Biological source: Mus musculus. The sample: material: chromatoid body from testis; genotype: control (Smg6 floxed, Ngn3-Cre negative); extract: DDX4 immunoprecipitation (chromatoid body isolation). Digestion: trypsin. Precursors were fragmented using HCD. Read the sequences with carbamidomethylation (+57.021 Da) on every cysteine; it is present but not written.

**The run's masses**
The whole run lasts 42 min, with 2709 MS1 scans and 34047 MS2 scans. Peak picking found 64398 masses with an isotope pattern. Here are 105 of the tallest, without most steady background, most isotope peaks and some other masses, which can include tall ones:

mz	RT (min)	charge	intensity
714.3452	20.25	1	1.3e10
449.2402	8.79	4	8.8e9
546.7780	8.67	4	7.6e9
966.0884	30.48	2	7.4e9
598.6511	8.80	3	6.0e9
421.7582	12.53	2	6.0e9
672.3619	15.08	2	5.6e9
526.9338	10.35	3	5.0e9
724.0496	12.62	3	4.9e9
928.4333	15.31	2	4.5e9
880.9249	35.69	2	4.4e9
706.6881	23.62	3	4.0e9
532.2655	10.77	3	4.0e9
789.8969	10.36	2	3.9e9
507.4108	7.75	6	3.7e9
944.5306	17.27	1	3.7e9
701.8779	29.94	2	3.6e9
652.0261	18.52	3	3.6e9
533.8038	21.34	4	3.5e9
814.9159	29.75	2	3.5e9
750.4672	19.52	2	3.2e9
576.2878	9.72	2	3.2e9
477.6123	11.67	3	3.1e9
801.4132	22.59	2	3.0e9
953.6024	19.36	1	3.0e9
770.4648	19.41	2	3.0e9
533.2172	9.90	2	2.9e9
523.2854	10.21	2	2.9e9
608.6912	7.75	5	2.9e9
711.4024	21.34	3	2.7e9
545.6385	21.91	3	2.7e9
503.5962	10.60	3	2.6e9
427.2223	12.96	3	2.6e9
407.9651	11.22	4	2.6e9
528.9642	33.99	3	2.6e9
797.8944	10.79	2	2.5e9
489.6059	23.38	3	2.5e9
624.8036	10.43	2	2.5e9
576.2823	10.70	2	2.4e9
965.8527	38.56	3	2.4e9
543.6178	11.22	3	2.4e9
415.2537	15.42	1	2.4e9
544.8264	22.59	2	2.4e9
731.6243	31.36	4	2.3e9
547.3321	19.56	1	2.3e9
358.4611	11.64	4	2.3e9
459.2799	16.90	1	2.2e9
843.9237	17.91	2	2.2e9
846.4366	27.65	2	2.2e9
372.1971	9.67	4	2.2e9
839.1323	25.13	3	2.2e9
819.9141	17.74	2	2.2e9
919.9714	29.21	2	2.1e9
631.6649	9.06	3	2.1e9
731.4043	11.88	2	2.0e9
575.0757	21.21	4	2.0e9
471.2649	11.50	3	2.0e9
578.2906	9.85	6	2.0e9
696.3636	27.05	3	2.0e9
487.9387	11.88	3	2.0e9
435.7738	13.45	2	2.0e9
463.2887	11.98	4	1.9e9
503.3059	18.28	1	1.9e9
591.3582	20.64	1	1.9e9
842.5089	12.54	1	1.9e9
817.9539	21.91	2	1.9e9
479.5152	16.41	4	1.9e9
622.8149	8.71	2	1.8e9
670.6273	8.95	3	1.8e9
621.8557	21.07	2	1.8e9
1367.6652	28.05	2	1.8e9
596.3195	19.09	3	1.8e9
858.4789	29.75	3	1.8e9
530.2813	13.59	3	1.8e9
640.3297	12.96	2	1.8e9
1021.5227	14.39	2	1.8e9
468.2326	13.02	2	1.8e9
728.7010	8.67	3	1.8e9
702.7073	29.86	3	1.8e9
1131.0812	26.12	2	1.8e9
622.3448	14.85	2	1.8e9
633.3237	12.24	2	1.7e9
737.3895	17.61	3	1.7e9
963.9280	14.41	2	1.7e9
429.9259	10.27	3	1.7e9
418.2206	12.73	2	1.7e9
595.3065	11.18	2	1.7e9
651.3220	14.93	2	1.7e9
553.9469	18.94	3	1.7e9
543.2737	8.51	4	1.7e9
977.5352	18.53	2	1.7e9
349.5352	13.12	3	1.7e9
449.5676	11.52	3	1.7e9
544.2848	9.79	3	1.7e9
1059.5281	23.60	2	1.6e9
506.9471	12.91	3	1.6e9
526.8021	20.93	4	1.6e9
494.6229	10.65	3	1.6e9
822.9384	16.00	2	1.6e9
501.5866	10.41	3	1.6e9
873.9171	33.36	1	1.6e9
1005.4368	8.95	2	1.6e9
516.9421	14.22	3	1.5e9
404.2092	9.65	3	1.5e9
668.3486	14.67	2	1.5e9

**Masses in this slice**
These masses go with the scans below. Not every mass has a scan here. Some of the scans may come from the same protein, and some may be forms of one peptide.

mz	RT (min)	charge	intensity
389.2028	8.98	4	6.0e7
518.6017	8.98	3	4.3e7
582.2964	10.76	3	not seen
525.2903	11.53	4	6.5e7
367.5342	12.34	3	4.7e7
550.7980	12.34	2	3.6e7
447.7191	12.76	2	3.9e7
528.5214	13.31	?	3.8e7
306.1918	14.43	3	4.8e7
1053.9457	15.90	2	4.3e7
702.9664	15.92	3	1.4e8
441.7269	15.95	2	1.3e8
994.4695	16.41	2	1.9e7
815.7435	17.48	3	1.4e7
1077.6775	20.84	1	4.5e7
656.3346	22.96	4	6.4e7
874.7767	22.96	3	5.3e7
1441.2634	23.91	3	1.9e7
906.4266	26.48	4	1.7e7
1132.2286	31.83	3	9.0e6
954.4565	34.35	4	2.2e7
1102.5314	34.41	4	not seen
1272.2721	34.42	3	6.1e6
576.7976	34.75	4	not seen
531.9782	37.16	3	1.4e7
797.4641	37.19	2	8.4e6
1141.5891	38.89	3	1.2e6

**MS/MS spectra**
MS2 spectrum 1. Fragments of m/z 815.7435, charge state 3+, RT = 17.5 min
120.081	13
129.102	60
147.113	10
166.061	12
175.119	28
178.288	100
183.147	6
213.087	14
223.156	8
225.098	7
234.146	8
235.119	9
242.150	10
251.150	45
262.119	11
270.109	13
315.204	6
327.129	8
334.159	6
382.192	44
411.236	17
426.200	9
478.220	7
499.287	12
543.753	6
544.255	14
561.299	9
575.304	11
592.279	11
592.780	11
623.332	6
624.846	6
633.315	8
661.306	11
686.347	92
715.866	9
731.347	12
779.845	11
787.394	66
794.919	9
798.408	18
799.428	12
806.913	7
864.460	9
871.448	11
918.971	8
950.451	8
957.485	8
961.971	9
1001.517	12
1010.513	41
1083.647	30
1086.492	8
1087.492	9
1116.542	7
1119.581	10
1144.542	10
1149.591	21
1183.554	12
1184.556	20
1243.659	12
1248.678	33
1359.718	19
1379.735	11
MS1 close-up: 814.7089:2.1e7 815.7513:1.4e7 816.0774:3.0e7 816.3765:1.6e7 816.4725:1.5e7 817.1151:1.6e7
Peak labels:
- y1, 147.11
- y11, 1149.59
- y11^2+, 575.30
- y13, 1359.72
- y19^2+, 961.97
- y20^2+, 1010.51
- y22^2+, 1116.54
- b5, 426.20
- b12, 1086.49
- b12^2+, 543.75
- b13, 1183.55
- b13^2+, 592.28
- y12-NH3^2+, 623.33
- y20-H2O^2+, 1001.52
- a2, 129.10
- int(GGF), 262.12
- int(GPD), 270.11
- int(GGPD), 327.13
- immonium F, 120.08
- b13^2+ M+1, 592.78
- b12 M+1, 1087.49
Possible sequences:
#1 VGGPDPSGPQGHPLPSSQQLTGGFK [probable, 90%]
Protein: Actin-like 11 (Actl11, Q9D5V1)

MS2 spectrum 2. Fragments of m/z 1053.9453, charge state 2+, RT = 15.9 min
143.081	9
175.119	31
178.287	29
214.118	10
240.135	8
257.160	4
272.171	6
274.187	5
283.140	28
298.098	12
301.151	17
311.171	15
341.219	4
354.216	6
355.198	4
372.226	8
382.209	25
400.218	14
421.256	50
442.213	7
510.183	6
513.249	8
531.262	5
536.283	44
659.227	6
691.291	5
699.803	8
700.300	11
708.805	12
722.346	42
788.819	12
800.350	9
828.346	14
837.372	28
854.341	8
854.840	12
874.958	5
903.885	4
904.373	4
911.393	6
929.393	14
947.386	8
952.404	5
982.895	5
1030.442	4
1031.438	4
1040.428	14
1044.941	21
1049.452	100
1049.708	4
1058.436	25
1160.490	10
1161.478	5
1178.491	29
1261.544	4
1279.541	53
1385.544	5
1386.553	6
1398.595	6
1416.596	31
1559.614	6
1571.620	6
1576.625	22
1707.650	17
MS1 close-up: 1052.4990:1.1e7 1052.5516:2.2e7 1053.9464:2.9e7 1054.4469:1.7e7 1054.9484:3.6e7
Peak labels:
- y1, 175.12
- y2, 274.19
- y3, 421.26
- y4, 536.28
- y6, 722.35
- y7, 837.37
- y8, 952.40
- y9, 1049.45
- y10, 1178.49
- y11, 1279.54
- y12, 1416.60
- y12^2+, 708.81
- y13, 1576.63
- y13^2+, 788.82
- y14^2+, 854.34
- y16^2+, 947.39
- b2, 143.08
- b3, 214.12
- b4, 301.15
- b5, 400.22
- b6, 531.26
- b7, 691.29
- b8, 828.35
- b9, 929.39
- b10, 1058.44
- b13, 1385.54
- b15, 1571.62
- y2-NH3, 257.16
- y9-H2O, 1031.44
- y10-H2O, 1160.49
- y10-NH3, 1161.48
- y11-H2O, 1261.54
- y12-H2O, 1398.60
- y12-H2O^2+, 699.80
- y13-NH3, 1559.61
- b4-H2O, 283.14
- b5-H2O, 382.21
- b6-H2O, 513.25
- b9-H2O, 911.39
- b10-H2O, 1040.43
- a5, 372.23
- a8, 800.35
- a10, 1030.44
- parent-H2O^2+, 1044.94
- int(CH), 298.10
- y12-H2O^2+ M+1, 700.30
- y14^2+ M+1, 854.84
- b13 M+1, 1386.55
Possible sequences:
#1 AAASVMCHTEPDDADDFVR [confident, 99%]
Protein: Testis-expressed protein 30 (Tex30, Q3TUU5)

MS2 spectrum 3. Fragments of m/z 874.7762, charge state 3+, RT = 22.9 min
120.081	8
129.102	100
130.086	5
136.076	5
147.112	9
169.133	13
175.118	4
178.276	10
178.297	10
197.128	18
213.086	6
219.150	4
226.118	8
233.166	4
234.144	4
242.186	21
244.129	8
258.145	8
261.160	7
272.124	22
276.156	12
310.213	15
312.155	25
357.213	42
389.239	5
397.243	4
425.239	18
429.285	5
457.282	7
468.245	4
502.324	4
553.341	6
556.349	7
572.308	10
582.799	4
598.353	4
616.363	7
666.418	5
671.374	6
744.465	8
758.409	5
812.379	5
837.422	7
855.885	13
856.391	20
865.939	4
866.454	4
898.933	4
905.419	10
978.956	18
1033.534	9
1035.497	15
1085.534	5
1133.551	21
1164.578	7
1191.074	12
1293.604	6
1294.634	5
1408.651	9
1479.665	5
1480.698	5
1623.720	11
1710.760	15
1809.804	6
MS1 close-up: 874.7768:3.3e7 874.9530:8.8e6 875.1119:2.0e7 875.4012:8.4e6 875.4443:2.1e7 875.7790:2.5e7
Peak labels:
- y1, 147.11
- y2, 276.16
- y3, 389.24
- y4, 502.32
- y5, 616.36
- y6, 744.47
- y8, 1033.53
- y9, 1164.58
- y9^2+, 582.80
- y10, 1293.60
- y11, 1408.65
- y12, 1479.67
- y14, 1623.72
- y14^2+, 812.38
- y15, 1710.76
- y15^2+, 855.89
- y16, 1809.80
- y16^2+, 905.42
- y17^2+, 978.96
- y18^2+, 1035.50
- y20^2+, 1133.55
- y21^2+, 1191.07
- b2, 242.19
- b3, 357.21
- b5, 553.34
- b6, 666.42
- y1-H2O, 129.10
- y1-NH3, 130.09
- y2-H2O, 258.15
- y5-H2O, 598.35
- int(PV-CO), 169.13
- int(PV), 197.13
- int(DP), 213.09
- int(LF-CO), 233.17
- int(KD), 244.13
- int(LF), 261.16
- int(PVL), 310.21
- int(DPV), 312.16
- int(DPVL), 425.24
- int(PVLF), 457.28
- int(PVLFV), 556.35
- immonium F, 120.08
- y15^2+ M+1, 856.39
Possible sequences:
#1 IKDPVLFVSGSADEMCEKNLLEK [confident, 99%]
Protein: Testis-expressed protein 30 (Tex30, Q3TUU5)

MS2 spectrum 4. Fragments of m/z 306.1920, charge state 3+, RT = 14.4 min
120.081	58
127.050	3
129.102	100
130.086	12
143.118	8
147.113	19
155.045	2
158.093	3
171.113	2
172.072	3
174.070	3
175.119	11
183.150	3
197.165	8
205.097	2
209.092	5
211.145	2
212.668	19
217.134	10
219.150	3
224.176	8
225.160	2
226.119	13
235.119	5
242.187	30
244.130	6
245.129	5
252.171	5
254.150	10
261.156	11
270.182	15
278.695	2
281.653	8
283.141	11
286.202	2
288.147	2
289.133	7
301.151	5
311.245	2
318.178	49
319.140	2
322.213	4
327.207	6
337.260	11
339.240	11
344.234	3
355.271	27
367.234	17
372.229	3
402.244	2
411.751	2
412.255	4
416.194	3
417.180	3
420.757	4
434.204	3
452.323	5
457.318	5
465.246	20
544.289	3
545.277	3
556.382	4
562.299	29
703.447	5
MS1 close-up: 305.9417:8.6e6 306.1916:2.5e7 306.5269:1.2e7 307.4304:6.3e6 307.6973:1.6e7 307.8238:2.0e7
Peak labels:
- y1, 147.11
- y2, 261.16
- y3, 318.18
- y4, 465.25
- y5, 562.30
- y5^2+, 281.65
- y7^2+, 402.24
- b2, 242.19
- b3, 355.27
- b4, 452.32
- y1-H2O, 129.10
- y1-NH3, 130.09
- y2-NH3, 244.13
- y3-NH3, 301.15
- y5-NH3, 545.28
- b2-H2O, 224.18
- b2-NH3, 225.16
- b3-H2O, 337.26
- int(GN), 172.07
- int(IP-CO), 183.15
- int(FG), 205.10
- int(IP), 211.15
- int(PF-CO), 217.13
- int(PF), 245.13
- int(FGN), 319.14
- int(KIP), 339.24
- int(PFGN), 416.19
- immonium F, 120.08
Possible sequences:
#1 LKIPFGNK [confident, 99%]
Protein: Testis-expressed protein 30 (Tex30, Q3TUU5)

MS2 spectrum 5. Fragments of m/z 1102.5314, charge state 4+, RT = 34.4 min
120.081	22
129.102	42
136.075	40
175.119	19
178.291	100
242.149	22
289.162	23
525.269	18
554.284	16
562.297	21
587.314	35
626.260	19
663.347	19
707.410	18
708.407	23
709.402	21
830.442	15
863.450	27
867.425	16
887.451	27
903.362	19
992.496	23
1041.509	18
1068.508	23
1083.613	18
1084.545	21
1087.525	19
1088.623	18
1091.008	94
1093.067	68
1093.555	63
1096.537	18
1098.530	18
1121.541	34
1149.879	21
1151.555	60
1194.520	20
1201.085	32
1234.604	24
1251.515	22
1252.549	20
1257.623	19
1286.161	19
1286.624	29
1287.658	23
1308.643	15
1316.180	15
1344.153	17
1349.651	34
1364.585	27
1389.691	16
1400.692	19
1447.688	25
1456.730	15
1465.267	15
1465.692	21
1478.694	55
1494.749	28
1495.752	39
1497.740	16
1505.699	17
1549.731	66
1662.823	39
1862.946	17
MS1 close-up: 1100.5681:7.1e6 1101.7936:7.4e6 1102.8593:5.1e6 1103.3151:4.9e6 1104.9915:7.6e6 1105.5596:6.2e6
Peak labels:
- y9, 1068.51
- y18^2+, 1041.51
- y20^2+, 1151.56
- y21^2+, 1201.09
- y22^2+, 1257.62
- y23^2+, 1286.16
- b7, 903.36
- b10, 1251.52
- b10^2+, 626.26
- b11, 1364.59
- y1-H2O, 129.10
- immonium F, 120.08
- immonium Y, 136.08
Possible sequences:
#1 FHTQMEEYQGLLENNGLVGYAQEVLKETDQSCFVQTAK with an M+2 precursor [possible, 40%]
#2 FHTQMEEYQGLLENN[Deamidated]GLVGYAQEVLKETDQSCFVQTAK with an M+1 precursor [unlikely, 15%]
Protein: E3 ubiquitin-protein ligase Trim36 (Trim36, Q80WG7), if the peptide is right

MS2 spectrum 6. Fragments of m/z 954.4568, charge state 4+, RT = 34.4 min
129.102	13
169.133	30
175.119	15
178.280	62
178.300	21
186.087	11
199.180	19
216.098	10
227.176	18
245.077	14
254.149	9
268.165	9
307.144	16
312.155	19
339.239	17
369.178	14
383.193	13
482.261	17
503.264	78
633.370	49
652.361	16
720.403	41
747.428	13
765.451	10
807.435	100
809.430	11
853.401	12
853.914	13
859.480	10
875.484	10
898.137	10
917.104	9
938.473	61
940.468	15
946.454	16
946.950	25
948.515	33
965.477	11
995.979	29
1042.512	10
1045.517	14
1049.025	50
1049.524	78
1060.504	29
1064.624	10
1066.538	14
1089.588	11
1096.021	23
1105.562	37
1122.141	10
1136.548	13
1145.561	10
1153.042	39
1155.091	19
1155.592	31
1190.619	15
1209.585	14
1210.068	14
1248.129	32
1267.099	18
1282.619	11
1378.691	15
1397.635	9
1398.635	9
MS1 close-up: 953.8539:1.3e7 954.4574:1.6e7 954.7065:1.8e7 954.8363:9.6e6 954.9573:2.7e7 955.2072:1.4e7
Peak labels:
- y1, 175.12
- y5, 633.37
- y6, 720.40
- y7, 807.44
- y8, 938.47
- y9, 1066.54
- y11, 1282.62
- y12, 1397.64
- b2, 227.18
- b14^2+, 853.40
- b15^2+, 946.45
- b16^2+, 995.98
- b17^2+, 1060.50
- b18^2+, 1096.02
- b19^2+, 1153.04
- b20^2+, 1209.59
- b21^2+, 1267.10
- y10-NH3, 1136.55
- a2, 199.18
- int(AN), 186.09
- int(SQ), 216.10
- int(DE), 245.08
- b15^2+ M+1, 946.95
- y12 M+1, 1398.64
Possible sequences:
#1 LIMEEKADDERIFDWVEANLDESQMSSPTFLR [probable, 90%]
Protein: Eukaryotic translation initiation factor 4 gamma 3 (Eif4g3, Q80XI3)
Likely co-fragmented peptide: LGPVDAVLPALCLHCSLWGLSVPVCK, 3+, precursor 954.50. Ions: b3 268.17, y2 307.14, b5 482.26, y4 503.26, b7 652.36, b8 765.45

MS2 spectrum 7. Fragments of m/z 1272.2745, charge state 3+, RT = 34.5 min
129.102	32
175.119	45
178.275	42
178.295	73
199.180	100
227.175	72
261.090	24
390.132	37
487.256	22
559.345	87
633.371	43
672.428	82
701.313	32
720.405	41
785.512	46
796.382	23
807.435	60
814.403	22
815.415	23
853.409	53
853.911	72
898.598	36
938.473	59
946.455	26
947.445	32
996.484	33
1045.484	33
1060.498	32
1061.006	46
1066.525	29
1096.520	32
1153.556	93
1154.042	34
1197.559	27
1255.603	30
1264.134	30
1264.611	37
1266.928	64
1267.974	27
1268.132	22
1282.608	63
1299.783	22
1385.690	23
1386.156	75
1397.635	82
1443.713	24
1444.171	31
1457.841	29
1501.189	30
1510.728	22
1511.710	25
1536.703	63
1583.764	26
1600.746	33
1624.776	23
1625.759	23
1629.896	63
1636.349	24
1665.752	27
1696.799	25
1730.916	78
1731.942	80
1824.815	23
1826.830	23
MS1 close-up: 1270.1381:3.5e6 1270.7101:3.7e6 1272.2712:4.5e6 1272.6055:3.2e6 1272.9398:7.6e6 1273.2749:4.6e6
The same neutral mass as scan 6, at another charge and at about the same time. The peaks in common include that scan's y1, y5, y6, y7, y8, y9, y11 and y12.
Peak labels:
- y1, 175.12
- y5, 633.37
- y6, 720.41
- y7, 807.44
- y8, 938.47
- y9, 1066.53
- y10, 1153.56
- y11, 1282.61
- y12, 1397.64
- y13, 1510.73
- y14, 1624.78
- y16, 1824.82
- b2, 227.18
- b4, 487.26
- b9, 1045.48
- b12, 1443.71
- b14^2+, 853.41
- b15^2+, 946.46
- b17^2+, 1060.50
- y11-H2O, 1264.61
- a2, 199.18
- int(MEE), 390.13
- b14^2+ M+1, 853.91
- b17^2+ M+1, 1061.01
Possible sequences:
#1 LIMEEKADDERIFDWVEANLDESQMSSPTFLR [confident, 99%]
Protein: Eukaryotic translation initiation factor 4 gamma 3 (Eif4g3, Q80XI3)

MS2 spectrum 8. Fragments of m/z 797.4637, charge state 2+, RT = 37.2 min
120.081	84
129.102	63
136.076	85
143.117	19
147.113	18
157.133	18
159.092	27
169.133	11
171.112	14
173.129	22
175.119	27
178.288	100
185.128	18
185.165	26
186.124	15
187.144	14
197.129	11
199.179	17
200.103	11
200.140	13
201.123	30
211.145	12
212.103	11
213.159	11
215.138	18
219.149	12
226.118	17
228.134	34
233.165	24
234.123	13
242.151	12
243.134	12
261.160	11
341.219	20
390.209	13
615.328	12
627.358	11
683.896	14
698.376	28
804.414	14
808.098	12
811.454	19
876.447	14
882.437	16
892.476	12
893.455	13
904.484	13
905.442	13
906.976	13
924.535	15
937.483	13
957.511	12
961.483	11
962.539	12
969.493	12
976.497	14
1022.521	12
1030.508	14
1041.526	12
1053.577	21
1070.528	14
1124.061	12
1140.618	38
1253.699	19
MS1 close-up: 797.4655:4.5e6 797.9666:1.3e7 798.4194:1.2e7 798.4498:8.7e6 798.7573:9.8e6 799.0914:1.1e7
Peak labels:
- y1, 175.12
- y5, 698.38
- y6, 811.45
- y7, 924.54
- y8, 1053.58
- y9, 1140.62
- y10, 1253.70
- y10^2+, 627.36
- y11^2+, 683.90
- b3, 228.13
- b4, 341.22
- a3, 200.14
Possible sequences:
#1 AGVLLSEILHLLCR [confident, 99%]
Protein: Eukaryotic translation initiation factor 4 gamma 3 (Eif4g3, Q80XI3)

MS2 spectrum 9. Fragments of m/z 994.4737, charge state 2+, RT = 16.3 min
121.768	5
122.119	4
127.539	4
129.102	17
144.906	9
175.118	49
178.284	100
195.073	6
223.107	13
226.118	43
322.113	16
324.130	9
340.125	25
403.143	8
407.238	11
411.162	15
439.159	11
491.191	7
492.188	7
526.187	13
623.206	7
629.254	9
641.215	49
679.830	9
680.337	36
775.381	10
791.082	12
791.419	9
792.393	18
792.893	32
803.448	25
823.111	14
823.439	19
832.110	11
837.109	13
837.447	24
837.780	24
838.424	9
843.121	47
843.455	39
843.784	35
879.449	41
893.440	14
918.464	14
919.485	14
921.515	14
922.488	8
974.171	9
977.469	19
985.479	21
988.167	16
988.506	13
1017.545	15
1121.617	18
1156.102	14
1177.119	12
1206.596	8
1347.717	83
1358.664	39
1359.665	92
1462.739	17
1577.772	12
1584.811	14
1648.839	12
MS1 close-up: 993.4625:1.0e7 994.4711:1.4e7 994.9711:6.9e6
Peak labels:
- y1, 175.12
- y7, 921.52
- y9, 1121.62
- y11, 1347.72
- y12, 1462.74
- y13, 1577.77
- y14, 1648.84
- y15^2+, 893.44
- b3, 340.13
- b4, 411.16
- b5, 526.19
- b6, 641.22
- b3-H2O, 322.11
- b6-H2O, 623.21
- parent-H2O^2+, 985.48
- int(HAD), 324.13
- int(HADD), 439.16
Possible sequences:
#1 DSHADDPESIKTQELFR [confident, 99%]
Protein: Eukaryotic translation initiation factor 4 gamma 3 (Eif4g3, Q80XI3)
Likely co-fragmented peptide: EASDPQPEDVDGGLKSWR, 2+, precursor 993.46. Ions: b4 403.14, y7 803.45, y9 1017.55, y12 1358.66

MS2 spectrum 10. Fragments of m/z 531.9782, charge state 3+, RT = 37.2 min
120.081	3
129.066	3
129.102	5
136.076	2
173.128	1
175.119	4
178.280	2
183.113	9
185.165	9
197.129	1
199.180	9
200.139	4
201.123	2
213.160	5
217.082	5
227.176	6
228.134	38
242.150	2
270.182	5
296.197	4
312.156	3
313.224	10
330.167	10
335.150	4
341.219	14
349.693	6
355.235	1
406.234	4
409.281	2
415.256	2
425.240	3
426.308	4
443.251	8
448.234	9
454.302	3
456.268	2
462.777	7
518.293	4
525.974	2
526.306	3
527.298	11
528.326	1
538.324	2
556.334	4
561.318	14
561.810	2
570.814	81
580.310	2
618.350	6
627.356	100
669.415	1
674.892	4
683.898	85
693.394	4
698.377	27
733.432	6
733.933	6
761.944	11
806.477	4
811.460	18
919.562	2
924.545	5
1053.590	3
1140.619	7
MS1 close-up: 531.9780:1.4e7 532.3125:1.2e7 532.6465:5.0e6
Same neutral mass as scan 8, in a different charge state and at about the same time. The peaks in common include scan 8's y1, y5, y6, y7, y8, y9, y10^2+ and y11^2+.
Peak labels:
- y1, 175.12
- y2, 335.15
- y3, 448.23
- y4, 561.32
- y5, 698.38
- y5^2+, 349.69
- y6, 811.46
- y6^2+, 406.23
- y7, 924.55
- y7^2+, 462.78
- y8, 1053.59
- y8^2+, 527.30
- y9, 1140.62
- y9^2+, 570.81
- y10^2+, 627.36
- y11^2+, 683.90
- y11^3+, 456.27
- y12^2+, 733.43
- y13^2+, 761.94
- b2, 129.07
- b3, 228.13
- b4, 341.22
- b5, 454.30
- y8-H2O^2+, 518.29
- y9-H2O^2+, 561.81
- y10-H2O^2+, 618.35
- y11-H2O^2+, 674.89
- a3, 200.14
- a4, 313.22
- a5, 426.31
- parent-H2O^3+, 525.97
- parent-NH3^3+, 526.31
- int(LS-CO), 173.13
- int(LS-H2O), 183.11
- int(VL-CO), 185.17
- int(LL-CO), 199.18
- int(LS), 201.12
- int(VL), 213.16
- int(SE), 217.08
- int(LL), 227.18
- int(GVL), 270.18
- int(LSE-H2O), 312.16
- int(LSE), 330.17
- int(LLSE), 443.25
- y12^2+ M+1, 733.93
Possible sequences:
#1 AGVLLSEILHLLCR [confident, 99%]
Protein: Eukaryotic translation initiation factor 4 gamma 3 (Eif4g3, Q80XI3)

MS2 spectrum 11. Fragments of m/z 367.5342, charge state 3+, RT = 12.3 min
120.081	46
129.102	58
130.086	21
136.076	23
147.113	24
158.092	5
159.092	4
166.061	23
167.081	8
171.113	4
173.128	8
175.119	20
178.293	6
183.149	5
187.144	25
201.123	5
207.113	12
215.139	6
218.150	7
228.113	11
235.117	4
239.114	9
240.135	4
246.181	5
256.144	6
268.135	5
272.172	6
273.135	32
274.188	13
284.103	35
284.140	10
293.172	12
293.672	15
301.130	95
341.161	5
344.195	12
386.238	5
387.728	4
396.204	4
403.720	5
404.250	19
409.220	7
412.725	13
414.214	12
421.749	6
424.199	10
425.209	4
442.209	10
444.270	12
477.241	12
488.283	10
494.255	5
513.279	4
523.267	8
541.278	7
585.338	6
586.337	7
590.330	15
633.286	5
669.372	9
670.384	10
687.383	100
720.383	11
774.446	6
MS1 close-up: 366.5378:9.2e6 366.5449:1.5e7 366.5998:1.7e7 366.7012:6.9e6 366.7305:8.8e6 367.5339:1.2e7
Peak labels:
- y1, 147.11
- y2, 246.18
- y4, 404.25
- y5, 590.33
- y6, 687.38
- y6^2+, 344.20
- y7^2+, 412.73
- y8^2+, 494.26
- b3, 414.21
- y1-H2O, 129.10
- y1-NH3, 130.09
- y4-H2O, 386.24
- y6-H2O, 669.37
- y7-H2O^2+, 403.72
- b3-H2O, 396.20
- int(PWG), 341.16
- int(PWGT), 442.21
- int(PWGTV), 541.28
- immonium Y, 136.08
- immonium W, 159.09
Possible sequences:
#1 IYHPWGTVK [confident, 99%]
Protein: E3 ubiquitin-protein ligase Trim36 (Trim36, Q80WG7)

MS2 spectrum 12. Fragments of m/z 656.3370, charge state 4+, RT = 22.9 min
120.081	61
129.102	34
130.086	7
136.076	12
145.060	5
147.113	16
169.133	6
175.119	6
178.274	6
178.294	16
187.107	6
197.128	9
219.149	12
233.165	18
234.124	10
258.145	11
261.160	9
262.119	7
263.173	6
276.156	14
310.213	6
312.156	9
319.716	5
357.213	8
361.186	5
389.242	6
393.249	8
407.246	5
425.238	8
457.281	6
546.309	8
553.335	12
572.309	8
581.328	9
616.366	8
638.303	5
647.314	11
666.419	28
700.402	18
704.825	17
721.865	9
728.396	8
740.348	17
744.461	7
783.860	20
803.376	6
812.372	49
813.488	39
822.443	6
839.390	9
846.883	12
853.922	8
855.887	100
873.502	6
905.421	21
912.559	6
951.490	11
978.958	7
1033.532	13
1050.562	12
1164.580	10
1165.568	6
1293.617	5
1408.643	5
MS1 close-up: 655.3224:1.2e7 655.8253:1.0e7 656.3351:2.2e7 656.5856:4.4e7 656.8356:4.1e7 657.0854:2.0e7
The same neutral mass as scan 3, at another charge and at about the same time. The peaks in common include scan 3's y8, y9, y10, y11, y14^2+, y15^2+, y16^2+ and y17^2+.
Peak labels:
- y1, 147.11
- y2, 276.16
- y3, 389.24
- y5, 616.37
- y6, 744.46
- y7, 873.50
- y8, 1033.53
- y9, 1164.58
- y10, 1293.62
- y10^2+, 647.31
- y11, 1408.64
- y11^2+, 704.83
- y12^2+, 740.35
- y13^2+, 783.86
- y14^2+, 812.37
- y15^2+, 855.89
- y16^2+, 905.42
- y17^2+, 978.96
- b3, 357.21
- b5, 553.34
- b6, 666.42
- b7, 813.49
- b7^2+, 407.25
- b8, 912.56
- y1-H2O, 129.10
- y1-NH3, 130.09
- y2-H2O, 258.15
- y10-H2O^2+, 638.30
- y15-H2O^2+, 846.88
- b21-NH3^2+, 1165.57
- int(SG), 145.06
- int(PV-CO), 169.13
- int(VS), 187.11
- int(PV), 197.13
- int(LF-CO), 233.17
- int(LF), 261.16
- int(PVL), 310.21
- int(DPV), 312.16
- int(DPVL), 425.24
- int(PVLF), 457.28
- immonium F, 120.08
Possible sequences:
#1 IKDPVLFVSGSADEMCEKNLLEK [confident, 99%]
Protein: Testis-expressed protein 30 (Tex30, Q3TUU5)

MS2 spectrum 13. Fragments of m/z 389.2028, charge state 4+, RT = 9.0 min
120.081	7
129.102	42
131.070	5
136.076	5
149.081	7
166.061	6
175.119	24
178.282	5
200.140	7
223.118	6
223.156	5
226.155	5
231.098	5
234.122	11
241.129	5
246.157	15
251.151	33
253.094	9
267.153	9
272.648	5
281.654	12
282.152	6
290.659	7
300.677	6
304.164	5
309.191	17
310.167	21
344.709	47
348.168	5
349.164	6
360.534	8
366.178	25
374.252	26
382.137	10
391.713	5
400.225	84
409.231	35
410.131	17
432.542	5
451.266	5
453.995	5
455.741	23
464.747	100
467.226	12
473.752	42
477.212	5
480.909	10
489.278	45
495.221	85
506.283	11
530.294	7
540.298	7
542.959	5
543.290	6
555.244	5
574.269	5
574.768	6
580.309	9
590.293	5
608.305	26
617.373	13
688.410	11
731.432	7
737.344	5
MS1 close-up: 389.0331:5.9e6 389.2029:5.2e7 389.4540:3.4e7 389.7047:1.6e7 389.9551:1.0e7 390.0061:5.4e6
Peak labels:
- y1, 175.12
- y2, 246.16
- y3, 374.25
- y4, 489.28
- y5, 617.37
- y5^2+, 309.19
- y6, 688.41
- y6^2+, 344.71
- y7^2+, 409.23
- y8^2+, 473.75
- y9^2+, 530.29
- y12^3+, 480.91
- b2, 251.15
- b3, 366.18
- b4, 495.22
- b5, 608.31
- b6, 737.34
- y5-NH3^2+, 300.68
- y7-H2O^2+, 400.23
- y8-H2O^2+, 464.75
- b3-H2O, 348.17
- b4-H2O, 477.21
- b5-H2O, 590.29
- a2, 223.16
- a4, 467.23
- a5, 580.31
- int(AK), 200.14
- int(HD), 253.09
- int(HDE), 382.14
Possible sequences:
#1 LHDELEEAKDKAR [confident, 99%]
Protein: Eukaryotic translation initiation factor 4 gamma 3 (Eif4g3, Q80XI3)

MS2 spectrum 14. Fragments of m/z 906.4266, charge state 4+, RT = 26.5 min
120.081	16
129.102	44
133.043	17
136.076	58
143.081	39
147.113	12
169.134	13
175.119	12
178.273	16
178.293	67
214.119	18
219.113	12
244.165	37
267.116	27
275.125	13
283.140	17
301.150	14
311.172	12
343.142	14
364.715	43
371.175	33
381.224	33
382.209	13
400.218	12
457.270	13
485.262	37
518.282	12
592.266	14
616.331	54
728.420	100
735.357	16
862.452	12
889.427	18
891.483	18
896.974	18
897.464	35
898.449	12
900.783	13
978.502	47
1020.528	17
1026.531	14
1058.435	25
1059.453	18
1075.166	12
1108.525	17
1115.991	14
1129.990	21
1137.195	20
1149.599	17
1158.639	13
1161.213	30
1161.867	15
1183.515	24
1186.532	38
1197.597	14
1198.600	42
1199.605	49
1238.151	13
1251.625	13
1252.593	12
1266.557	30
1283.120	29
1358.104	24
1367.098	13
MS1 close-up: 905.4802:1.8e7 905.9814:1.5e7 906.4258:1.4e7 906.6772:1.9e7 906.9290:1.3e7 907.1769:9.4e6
Relative to scan 2, the neutral mass is about 1515.80 Da heavier. The peaks in common include scan 2's b2, b3, b4, b5 and b10.
Peak labels:
- y1, 147.11
- y2, 244.17
- y3, 381.22
- y4, 518.28
- y6, 728.42
- y6^2+, 364.72
- y7, 891.48
- y8, 978.50
- y10, 1251.63
- y22^2+, 1283.12
- y27^3+, 1075.17
- y29^3+, 1137.20
- b2, 143.08
- b3, 214.12
- b4, 301.15
- b5, 400.22
- b10, 1058.44
- b21^2+, 1129.99
- b22^2+, 1186.53
- b23^2+, 1266.56
- y1-H2O, 129.10
- b4-H2O, 283.14
- b5-H2O, 382.21
- b25-NH3^2+, 1358.10
- int(HH), 275.13
- int(PLHH), 485.26
- immonium F, 120.08
- immonium C(cam), 133.04
- immonium Y, 136.08
Possible sequences:
#1 AAASVMCHTEPDDADDFVRGLICISYPLHHPK [confident, 99%]
Protein: Testis-expressed protein 30 (Tex30, Q3TUU5)

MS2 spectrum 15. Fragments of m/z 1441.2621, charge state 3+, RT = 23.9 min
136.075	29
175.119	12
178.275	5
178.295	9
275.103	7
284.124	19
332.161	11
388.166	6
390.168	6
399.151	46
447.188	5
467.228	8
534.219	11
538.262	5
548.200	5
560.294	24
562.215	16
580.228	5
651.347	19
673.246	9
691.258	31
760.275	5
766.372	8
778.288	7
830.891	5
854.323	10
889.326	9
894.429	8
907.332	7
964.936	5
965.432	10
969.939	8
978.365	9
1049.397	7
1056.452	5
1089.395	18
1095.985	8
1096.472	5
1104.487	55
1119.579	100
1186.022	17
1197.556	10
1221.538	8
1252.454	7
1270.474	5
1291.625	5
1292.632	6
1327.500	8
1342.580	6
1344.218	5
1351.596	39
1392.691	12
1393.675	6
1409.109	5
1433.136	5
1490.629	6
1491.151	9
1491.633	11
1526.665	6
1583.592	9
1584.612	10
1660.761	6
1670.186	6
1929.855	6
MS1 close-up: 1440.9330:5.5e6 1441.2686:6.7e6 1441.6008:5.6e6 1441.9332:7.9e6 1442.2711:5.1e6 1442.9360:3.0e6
Peak labels: no assignments
Possible sequences: unassigned

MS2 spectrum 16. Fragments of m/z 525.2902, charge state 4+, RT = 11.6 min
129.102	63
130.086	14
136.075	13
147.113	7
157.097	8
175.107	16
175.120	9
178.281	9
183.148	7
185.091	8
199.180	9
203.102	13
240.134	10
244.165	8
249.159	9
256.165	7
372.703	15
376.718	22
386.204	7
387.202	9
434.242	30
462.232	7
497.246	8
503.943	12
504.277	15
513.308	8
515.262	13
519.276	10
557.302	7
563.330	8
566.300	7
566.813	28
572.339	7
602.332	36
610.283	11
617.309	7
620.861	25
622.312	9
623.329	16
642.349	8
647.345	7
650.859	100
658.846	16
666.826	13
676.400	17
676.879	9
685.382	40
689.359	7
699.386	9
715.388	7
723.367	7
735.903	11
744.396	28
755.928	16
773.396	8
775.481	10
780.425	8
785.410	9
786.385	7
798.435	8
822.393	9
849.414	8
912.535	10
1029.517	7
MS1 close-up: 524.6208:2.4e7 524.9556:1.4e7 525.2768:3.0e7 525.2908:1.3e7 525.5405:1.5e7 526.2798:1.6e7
Peak labels:
- y1, 175.12
- y10^2+, 566.81
- y11^2+, 602.33
- y12^2+, 650.86
- y12^3+, 434.24
- y14^2+, 755.93
- b7, 798.44
- y12-NH3^2+, 642.35
- b2-H2O, 240.13
- b7-H2O, 780.43
- b15-NH3^2+, 773.40
Possible sequences:
#1 EKSDKPIPAGTARPNTFLR [probable, 90%]
Protein: Eukaryotic translation initiation factor 4 gamma 3 (Eif4g3, Q80XI3)

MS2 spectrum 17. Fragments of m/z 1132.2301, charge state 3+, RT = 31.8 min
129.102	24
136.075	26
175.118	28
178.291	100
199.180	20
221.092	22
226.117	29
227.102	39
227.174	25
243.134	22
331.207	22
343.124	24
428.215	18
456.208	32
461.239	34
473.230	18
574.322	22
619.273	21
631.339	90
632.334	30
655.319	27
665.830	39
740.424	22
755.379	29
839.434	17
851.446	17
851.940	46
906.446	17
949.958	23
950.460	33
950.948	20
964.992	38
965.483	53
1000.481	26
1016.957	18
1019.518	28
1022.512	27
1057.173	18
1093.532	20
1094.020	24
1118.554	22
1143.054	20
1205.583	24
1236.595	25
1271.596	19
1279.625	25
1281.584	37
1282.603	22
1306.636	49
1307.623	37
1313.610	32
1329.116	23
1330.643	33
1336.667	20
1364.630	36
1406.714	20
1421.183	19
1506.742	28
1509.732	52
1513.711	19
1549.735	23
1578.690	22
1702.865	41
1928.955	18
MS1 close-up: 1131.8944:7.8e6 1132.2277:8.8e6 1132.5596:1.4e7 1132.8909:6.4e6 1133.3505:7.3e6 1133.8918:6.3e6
Peak labels:
- y1, 175.12
- y8, 1118.55
- y10, 1330.64
- y10^2+, 665.83
- y22^2+, 1271.60
- y23^2+, 1329.12
- y24^2+, 1364.63
- y25^2+, 1421.18
- y27^2+, 1513.71
- b2, 227.17
- y10-NH3, 1313.61
- a2, 199.18
- immonium Y, 136.08
Possible sequences:
#1 LLAAGQLADALSQFHAAVDGDPDNYIAYYRR [probable, 90%]
Protein: DnaJ homolog subfamily C member 3 (Dnajc3, Q91YW3)

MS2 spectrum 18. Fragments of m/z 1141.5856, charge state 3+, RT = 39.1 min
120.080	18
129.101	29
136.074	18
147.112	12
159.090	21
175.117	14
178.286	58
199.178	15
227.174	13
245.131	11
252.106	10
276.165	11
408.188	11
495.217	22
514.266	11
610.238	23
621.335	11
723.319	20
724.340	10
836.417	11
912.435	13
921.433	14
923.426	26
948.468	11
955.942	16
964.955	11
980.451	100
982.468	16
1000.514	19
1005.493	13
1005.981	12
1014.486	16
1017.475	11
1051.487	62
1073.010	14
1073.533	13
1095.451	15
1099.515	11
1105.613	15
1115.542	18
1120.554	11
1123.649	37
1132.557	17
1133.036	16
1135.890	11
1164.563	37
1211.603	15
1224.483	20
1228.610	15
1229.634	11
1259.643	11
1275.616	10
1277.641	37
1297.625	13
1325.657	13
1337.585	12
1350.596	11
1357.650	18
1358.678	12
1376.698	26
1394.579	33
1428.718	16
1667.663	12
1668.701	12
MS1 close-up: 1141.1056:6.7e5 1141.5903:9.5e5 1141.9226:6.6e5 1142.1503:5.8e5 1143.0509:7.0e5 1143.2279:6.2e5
Peak labels: no assignments
Possible sequences: unassigned

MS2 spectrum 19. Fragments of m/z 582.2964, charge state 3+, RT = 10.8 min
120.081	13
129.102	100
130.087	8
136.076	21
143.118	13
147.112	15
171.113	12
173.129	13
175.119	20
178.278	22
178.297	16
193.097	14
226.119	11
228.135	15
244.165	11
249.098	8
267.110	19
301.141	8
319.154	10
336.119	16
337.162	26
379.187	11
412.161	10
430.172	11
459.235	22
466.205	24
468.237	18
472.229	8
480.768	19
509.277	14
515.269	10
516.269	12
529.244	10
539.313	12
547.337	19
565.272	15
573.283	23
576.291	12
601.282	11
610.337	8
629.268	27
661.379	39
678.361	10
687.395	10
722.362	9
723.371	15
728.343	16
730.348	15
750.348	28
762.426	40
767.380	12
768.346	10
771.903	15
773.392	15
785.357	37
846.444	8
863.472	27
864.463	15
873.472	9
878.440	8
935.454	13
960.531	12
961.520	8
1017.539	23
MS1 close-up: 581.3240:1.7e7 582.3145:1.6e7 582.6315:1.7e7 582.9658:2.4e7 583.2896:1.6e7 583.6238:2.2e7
Peak labels:
- y1, 147.11
- y2, 244.17
- y4, 547.34
- y5, 661.38
- y6, 762.43
- y7, 863.47
- y8, 960.53
- y8^2+, 480.77
- y9, 1017.54
- y9^2+, 509.28
- y13^2+, 773.39
- b3, 337.16
- b4, 466.21
- b5, 629.27
- b6, 728.34
- b7, 785.36
- y1-H2O, 129.10
- y1-NH3, 130.09
- y7-NH3, 846.44
- b3-H2O, 319.15
- parent-H2O^3+, 576.29
- int(HE-H2O), 249.10
- int(HE), 267.11
- int(HEY-H2O), 412.16
- int(HEY), 430.17
- int(NFRP), 515.27
- int(HEYV), 529.24
- immonium F, 120.08
- immonium Y, 136.08
Possible sequences:
#1 AQHEYVGPTTNFRPK [confident, 99%]
Protein: E3 ubiquitin-protein ligase Trim36 (Trim36, Q80WG7)

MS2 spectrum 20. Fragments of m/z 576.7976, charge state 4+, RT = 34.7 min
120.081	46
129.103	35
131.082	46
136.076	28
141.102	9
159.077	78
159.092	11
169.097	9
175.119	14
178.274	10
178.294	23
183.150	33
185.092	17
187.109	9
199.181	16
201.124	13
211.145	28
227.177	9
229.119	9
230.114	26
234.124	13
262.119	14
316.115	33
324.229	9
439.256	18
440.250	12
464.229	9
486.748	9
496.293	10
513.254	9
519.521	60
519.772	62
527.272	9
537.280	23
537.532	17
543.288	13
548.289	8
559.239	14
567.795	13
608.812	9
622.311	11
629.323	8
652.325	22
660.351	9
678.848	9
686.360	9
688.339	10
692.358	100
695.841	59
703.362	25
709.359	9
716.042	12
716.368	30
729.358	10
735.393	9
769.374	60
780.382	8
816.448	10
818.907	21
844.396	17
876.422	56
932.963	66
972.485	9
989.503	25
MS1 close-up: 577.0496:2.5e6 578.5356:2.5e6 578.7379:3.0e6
Peak labels:
- y1, 175.12
- y4, 527.27
- y6, 729.36
- y7, 844.40
- y8, 972.49
- y8^2+, 486.75
- y9^2+, 543.29
- y10^2+, 608.81
- y11^2+, 652.33
- y12^2+, 695.84
- y12^3+, 464.23
- y13^2+, 769.37
- y13^3+, 513.25
- y14^2+, 818.91
- y15^2+, 876.42
- y16^3+, 622.31
- y17^2+, 989.50
- y18^3+, 692.36
- y18^4+, 519.52
- y19^3+, 716.04
- y19^4+, 537.28
- b2, 159.08
- b3, 230.11
- b5, 440.25
- b18^2+, 932.96
- a2, 131.08
- int(AP-CO), 141.10
- int(AP), 169.10
- int(PL-CO), 183.15
- int(LL-CO), 199.18
- int(LD-CO), 201.12
- int(PL), 211.15
- int(LL), 227.18
- int(LD), 229.12
- int(PLL), 324.23
- int(PLLD), 439.26
- immonium F, 120.08
- y18^4+ M+1, 519.77
- y19^4+ M+1, 537.53
Possible sequences:
#1 SAAPLLDVFSSMLKDTTSQHR [confident, 99%]
Protein: Death-inducer obliterator 1 (Dido1, Q8C9B9)

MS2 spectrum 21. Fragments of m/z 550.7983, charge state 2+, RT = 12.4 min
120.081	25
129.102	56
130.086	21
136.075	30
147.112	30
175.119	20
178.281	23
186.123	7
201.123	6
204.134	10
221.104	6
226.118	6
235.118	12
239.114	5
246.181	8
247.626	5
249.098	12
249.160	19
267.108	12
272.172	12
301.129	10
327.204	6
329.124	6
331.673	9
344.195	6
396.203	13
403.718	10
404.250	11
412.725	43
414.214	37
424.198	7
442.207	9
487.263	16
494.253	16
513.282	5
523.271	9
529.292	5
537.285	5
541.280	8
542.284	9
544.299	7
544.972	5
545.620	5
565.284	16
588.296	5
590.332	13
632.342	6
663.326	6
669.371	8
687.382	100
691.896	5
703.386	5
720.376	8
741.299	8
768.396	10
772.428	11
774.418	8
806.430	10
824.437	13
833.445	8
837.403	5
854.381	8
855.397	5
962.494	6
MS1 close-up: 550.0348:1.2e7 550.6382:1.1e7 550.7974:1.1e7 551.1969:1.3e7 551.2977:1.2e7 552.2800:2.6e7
The same neutral mass as scan 11, in a different charge state and at about the same time. The peaks in common include that scan's y1, y2, y4, y5, y6, y6^2+, y7^2+ and y8^2+.
Peak labels:
- y1, 147.11
- y2, 246.18
- y4, 404.25
- y5, 590.33
- y6, 687.38
- y6^2+, 344.20
- y7, 824.44
- y7^2+, 412.73
- y8^2+, 494.25
- b3, 414.21
- y1-H2O, 129.10
- y1-NH3, 130.09
- y6-H2O, 669.37
- y7-H2O, 806.43
- y7-H2O^2+, 403.72
- b3-H2O, 396.20
- b7-H2O, 837.40
- a2, 249.16
- parent-NH3^2+, 542.28
- int(TV), 201.12
- int(HP), 235.12
- int(YH), 301.13
- int(PWGT), 442.21
- int(PWGTV), 541.28
- immonium Y, 136.08
Possible sequences:
#1 IYHPWGTVK [confident, 99%]
Protein: E3 ubiquitin-protein ligase Trim36 (Trim36, Q80WG7)

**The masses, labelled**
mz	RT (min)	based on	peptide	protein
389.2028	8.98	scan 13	LHDELEEAKDKAR	Eif4g3
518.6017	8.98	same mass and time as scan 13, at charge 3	LHDELEEAKDKAR	Eif4g3
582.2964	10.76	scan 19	AQHEYVGPTTNFRPK	Trim36
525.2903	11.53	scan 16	EKSDKPIPAGTARPNTFLR	Eif4g3
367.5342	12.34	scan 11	IYHPWGTVK	Trim36
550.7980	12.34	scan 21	IYHPWGTVK	Trim36
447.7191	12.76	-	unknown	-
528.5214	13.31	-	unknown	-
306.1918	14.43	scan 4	LKIPFGNK	Tex30
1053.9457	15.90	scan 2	AAASVMCHTEPDDADDFVR	Tex30
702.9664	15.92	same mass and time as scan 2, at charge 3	AAASVMCHTEPDDADDFVR	Tex30
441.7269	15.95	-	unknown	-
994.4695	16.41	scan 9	DSHADDPESIKTQELFR	Eif4g3
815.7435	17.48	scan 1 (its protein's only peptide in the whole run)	VGGPDPSGPQGHPLPSSQQLTGGFK	Actl11 (rests on one peptide)
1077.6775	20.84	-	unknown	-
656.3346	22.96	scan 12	IKDPVLFVSGSADEMCEKNLLEK	Tex30
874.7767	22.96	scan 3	IKDPVLFVSGSADEMCEKNLLEK	Tex30
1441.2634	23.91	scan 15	unknown	-
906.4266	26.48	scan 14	AAASVMCHTEPDDADDFVRGLICISYPLHHPK	Tex30
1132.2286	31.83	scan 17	LLAAGQLADALSQFHAAVDGDPDNYIAYYRR	Dnajc3
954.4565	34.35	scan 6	LIMEEKADDERIFDWVEANLDESQMSSPTFLR	Eif4g3
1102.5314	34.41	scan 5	FHTQMEEYQGLLENNGLVGYAQEVLKETDQSCFVQTAK with an M+2 precursor (only a guess)	Trim36, if the peptide is right
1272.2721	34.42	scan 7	LIMEEKADDERIFDWVEANLDESQMSSPTFLR	Eif4g3
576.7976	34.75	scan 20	SAAPLLDVFSSMLKDTTSQHR	Dido1
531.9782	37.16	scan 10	AGVLLSEILHLLCR	Eif4g3
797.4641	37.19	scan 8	AGVLLSEILHLLCR	Eif4g3
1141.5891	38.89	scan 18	unknown	-

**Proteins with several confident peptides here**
- Scans 2, 3, 4, 12 and 14: 4 peptides of Testis-expressed protein 30 (Tex30, Q3TUU5). These scans cover residues 8-15, 107-138 and 151-173 of its 225 residues.
- Scans 6, 7, 8, 9, 10, 13 and 16: 5 peptides of Eukaryotic translation initiation factor 4 gamma 3 (Eif4g3, Q80XI3). These scans cover residues 735-751, 869-881, 1130-1148, 1346-1359 and 1427-1458 of its 1579 residues.
- Scans 11, 19 and 21: 2 peptides of E3 ubiquitin-protein ligase Trim36 (Trim36, Q80WG7). These scans cover residues 185-208 of its 729 residues. Scan 5 may belong here too.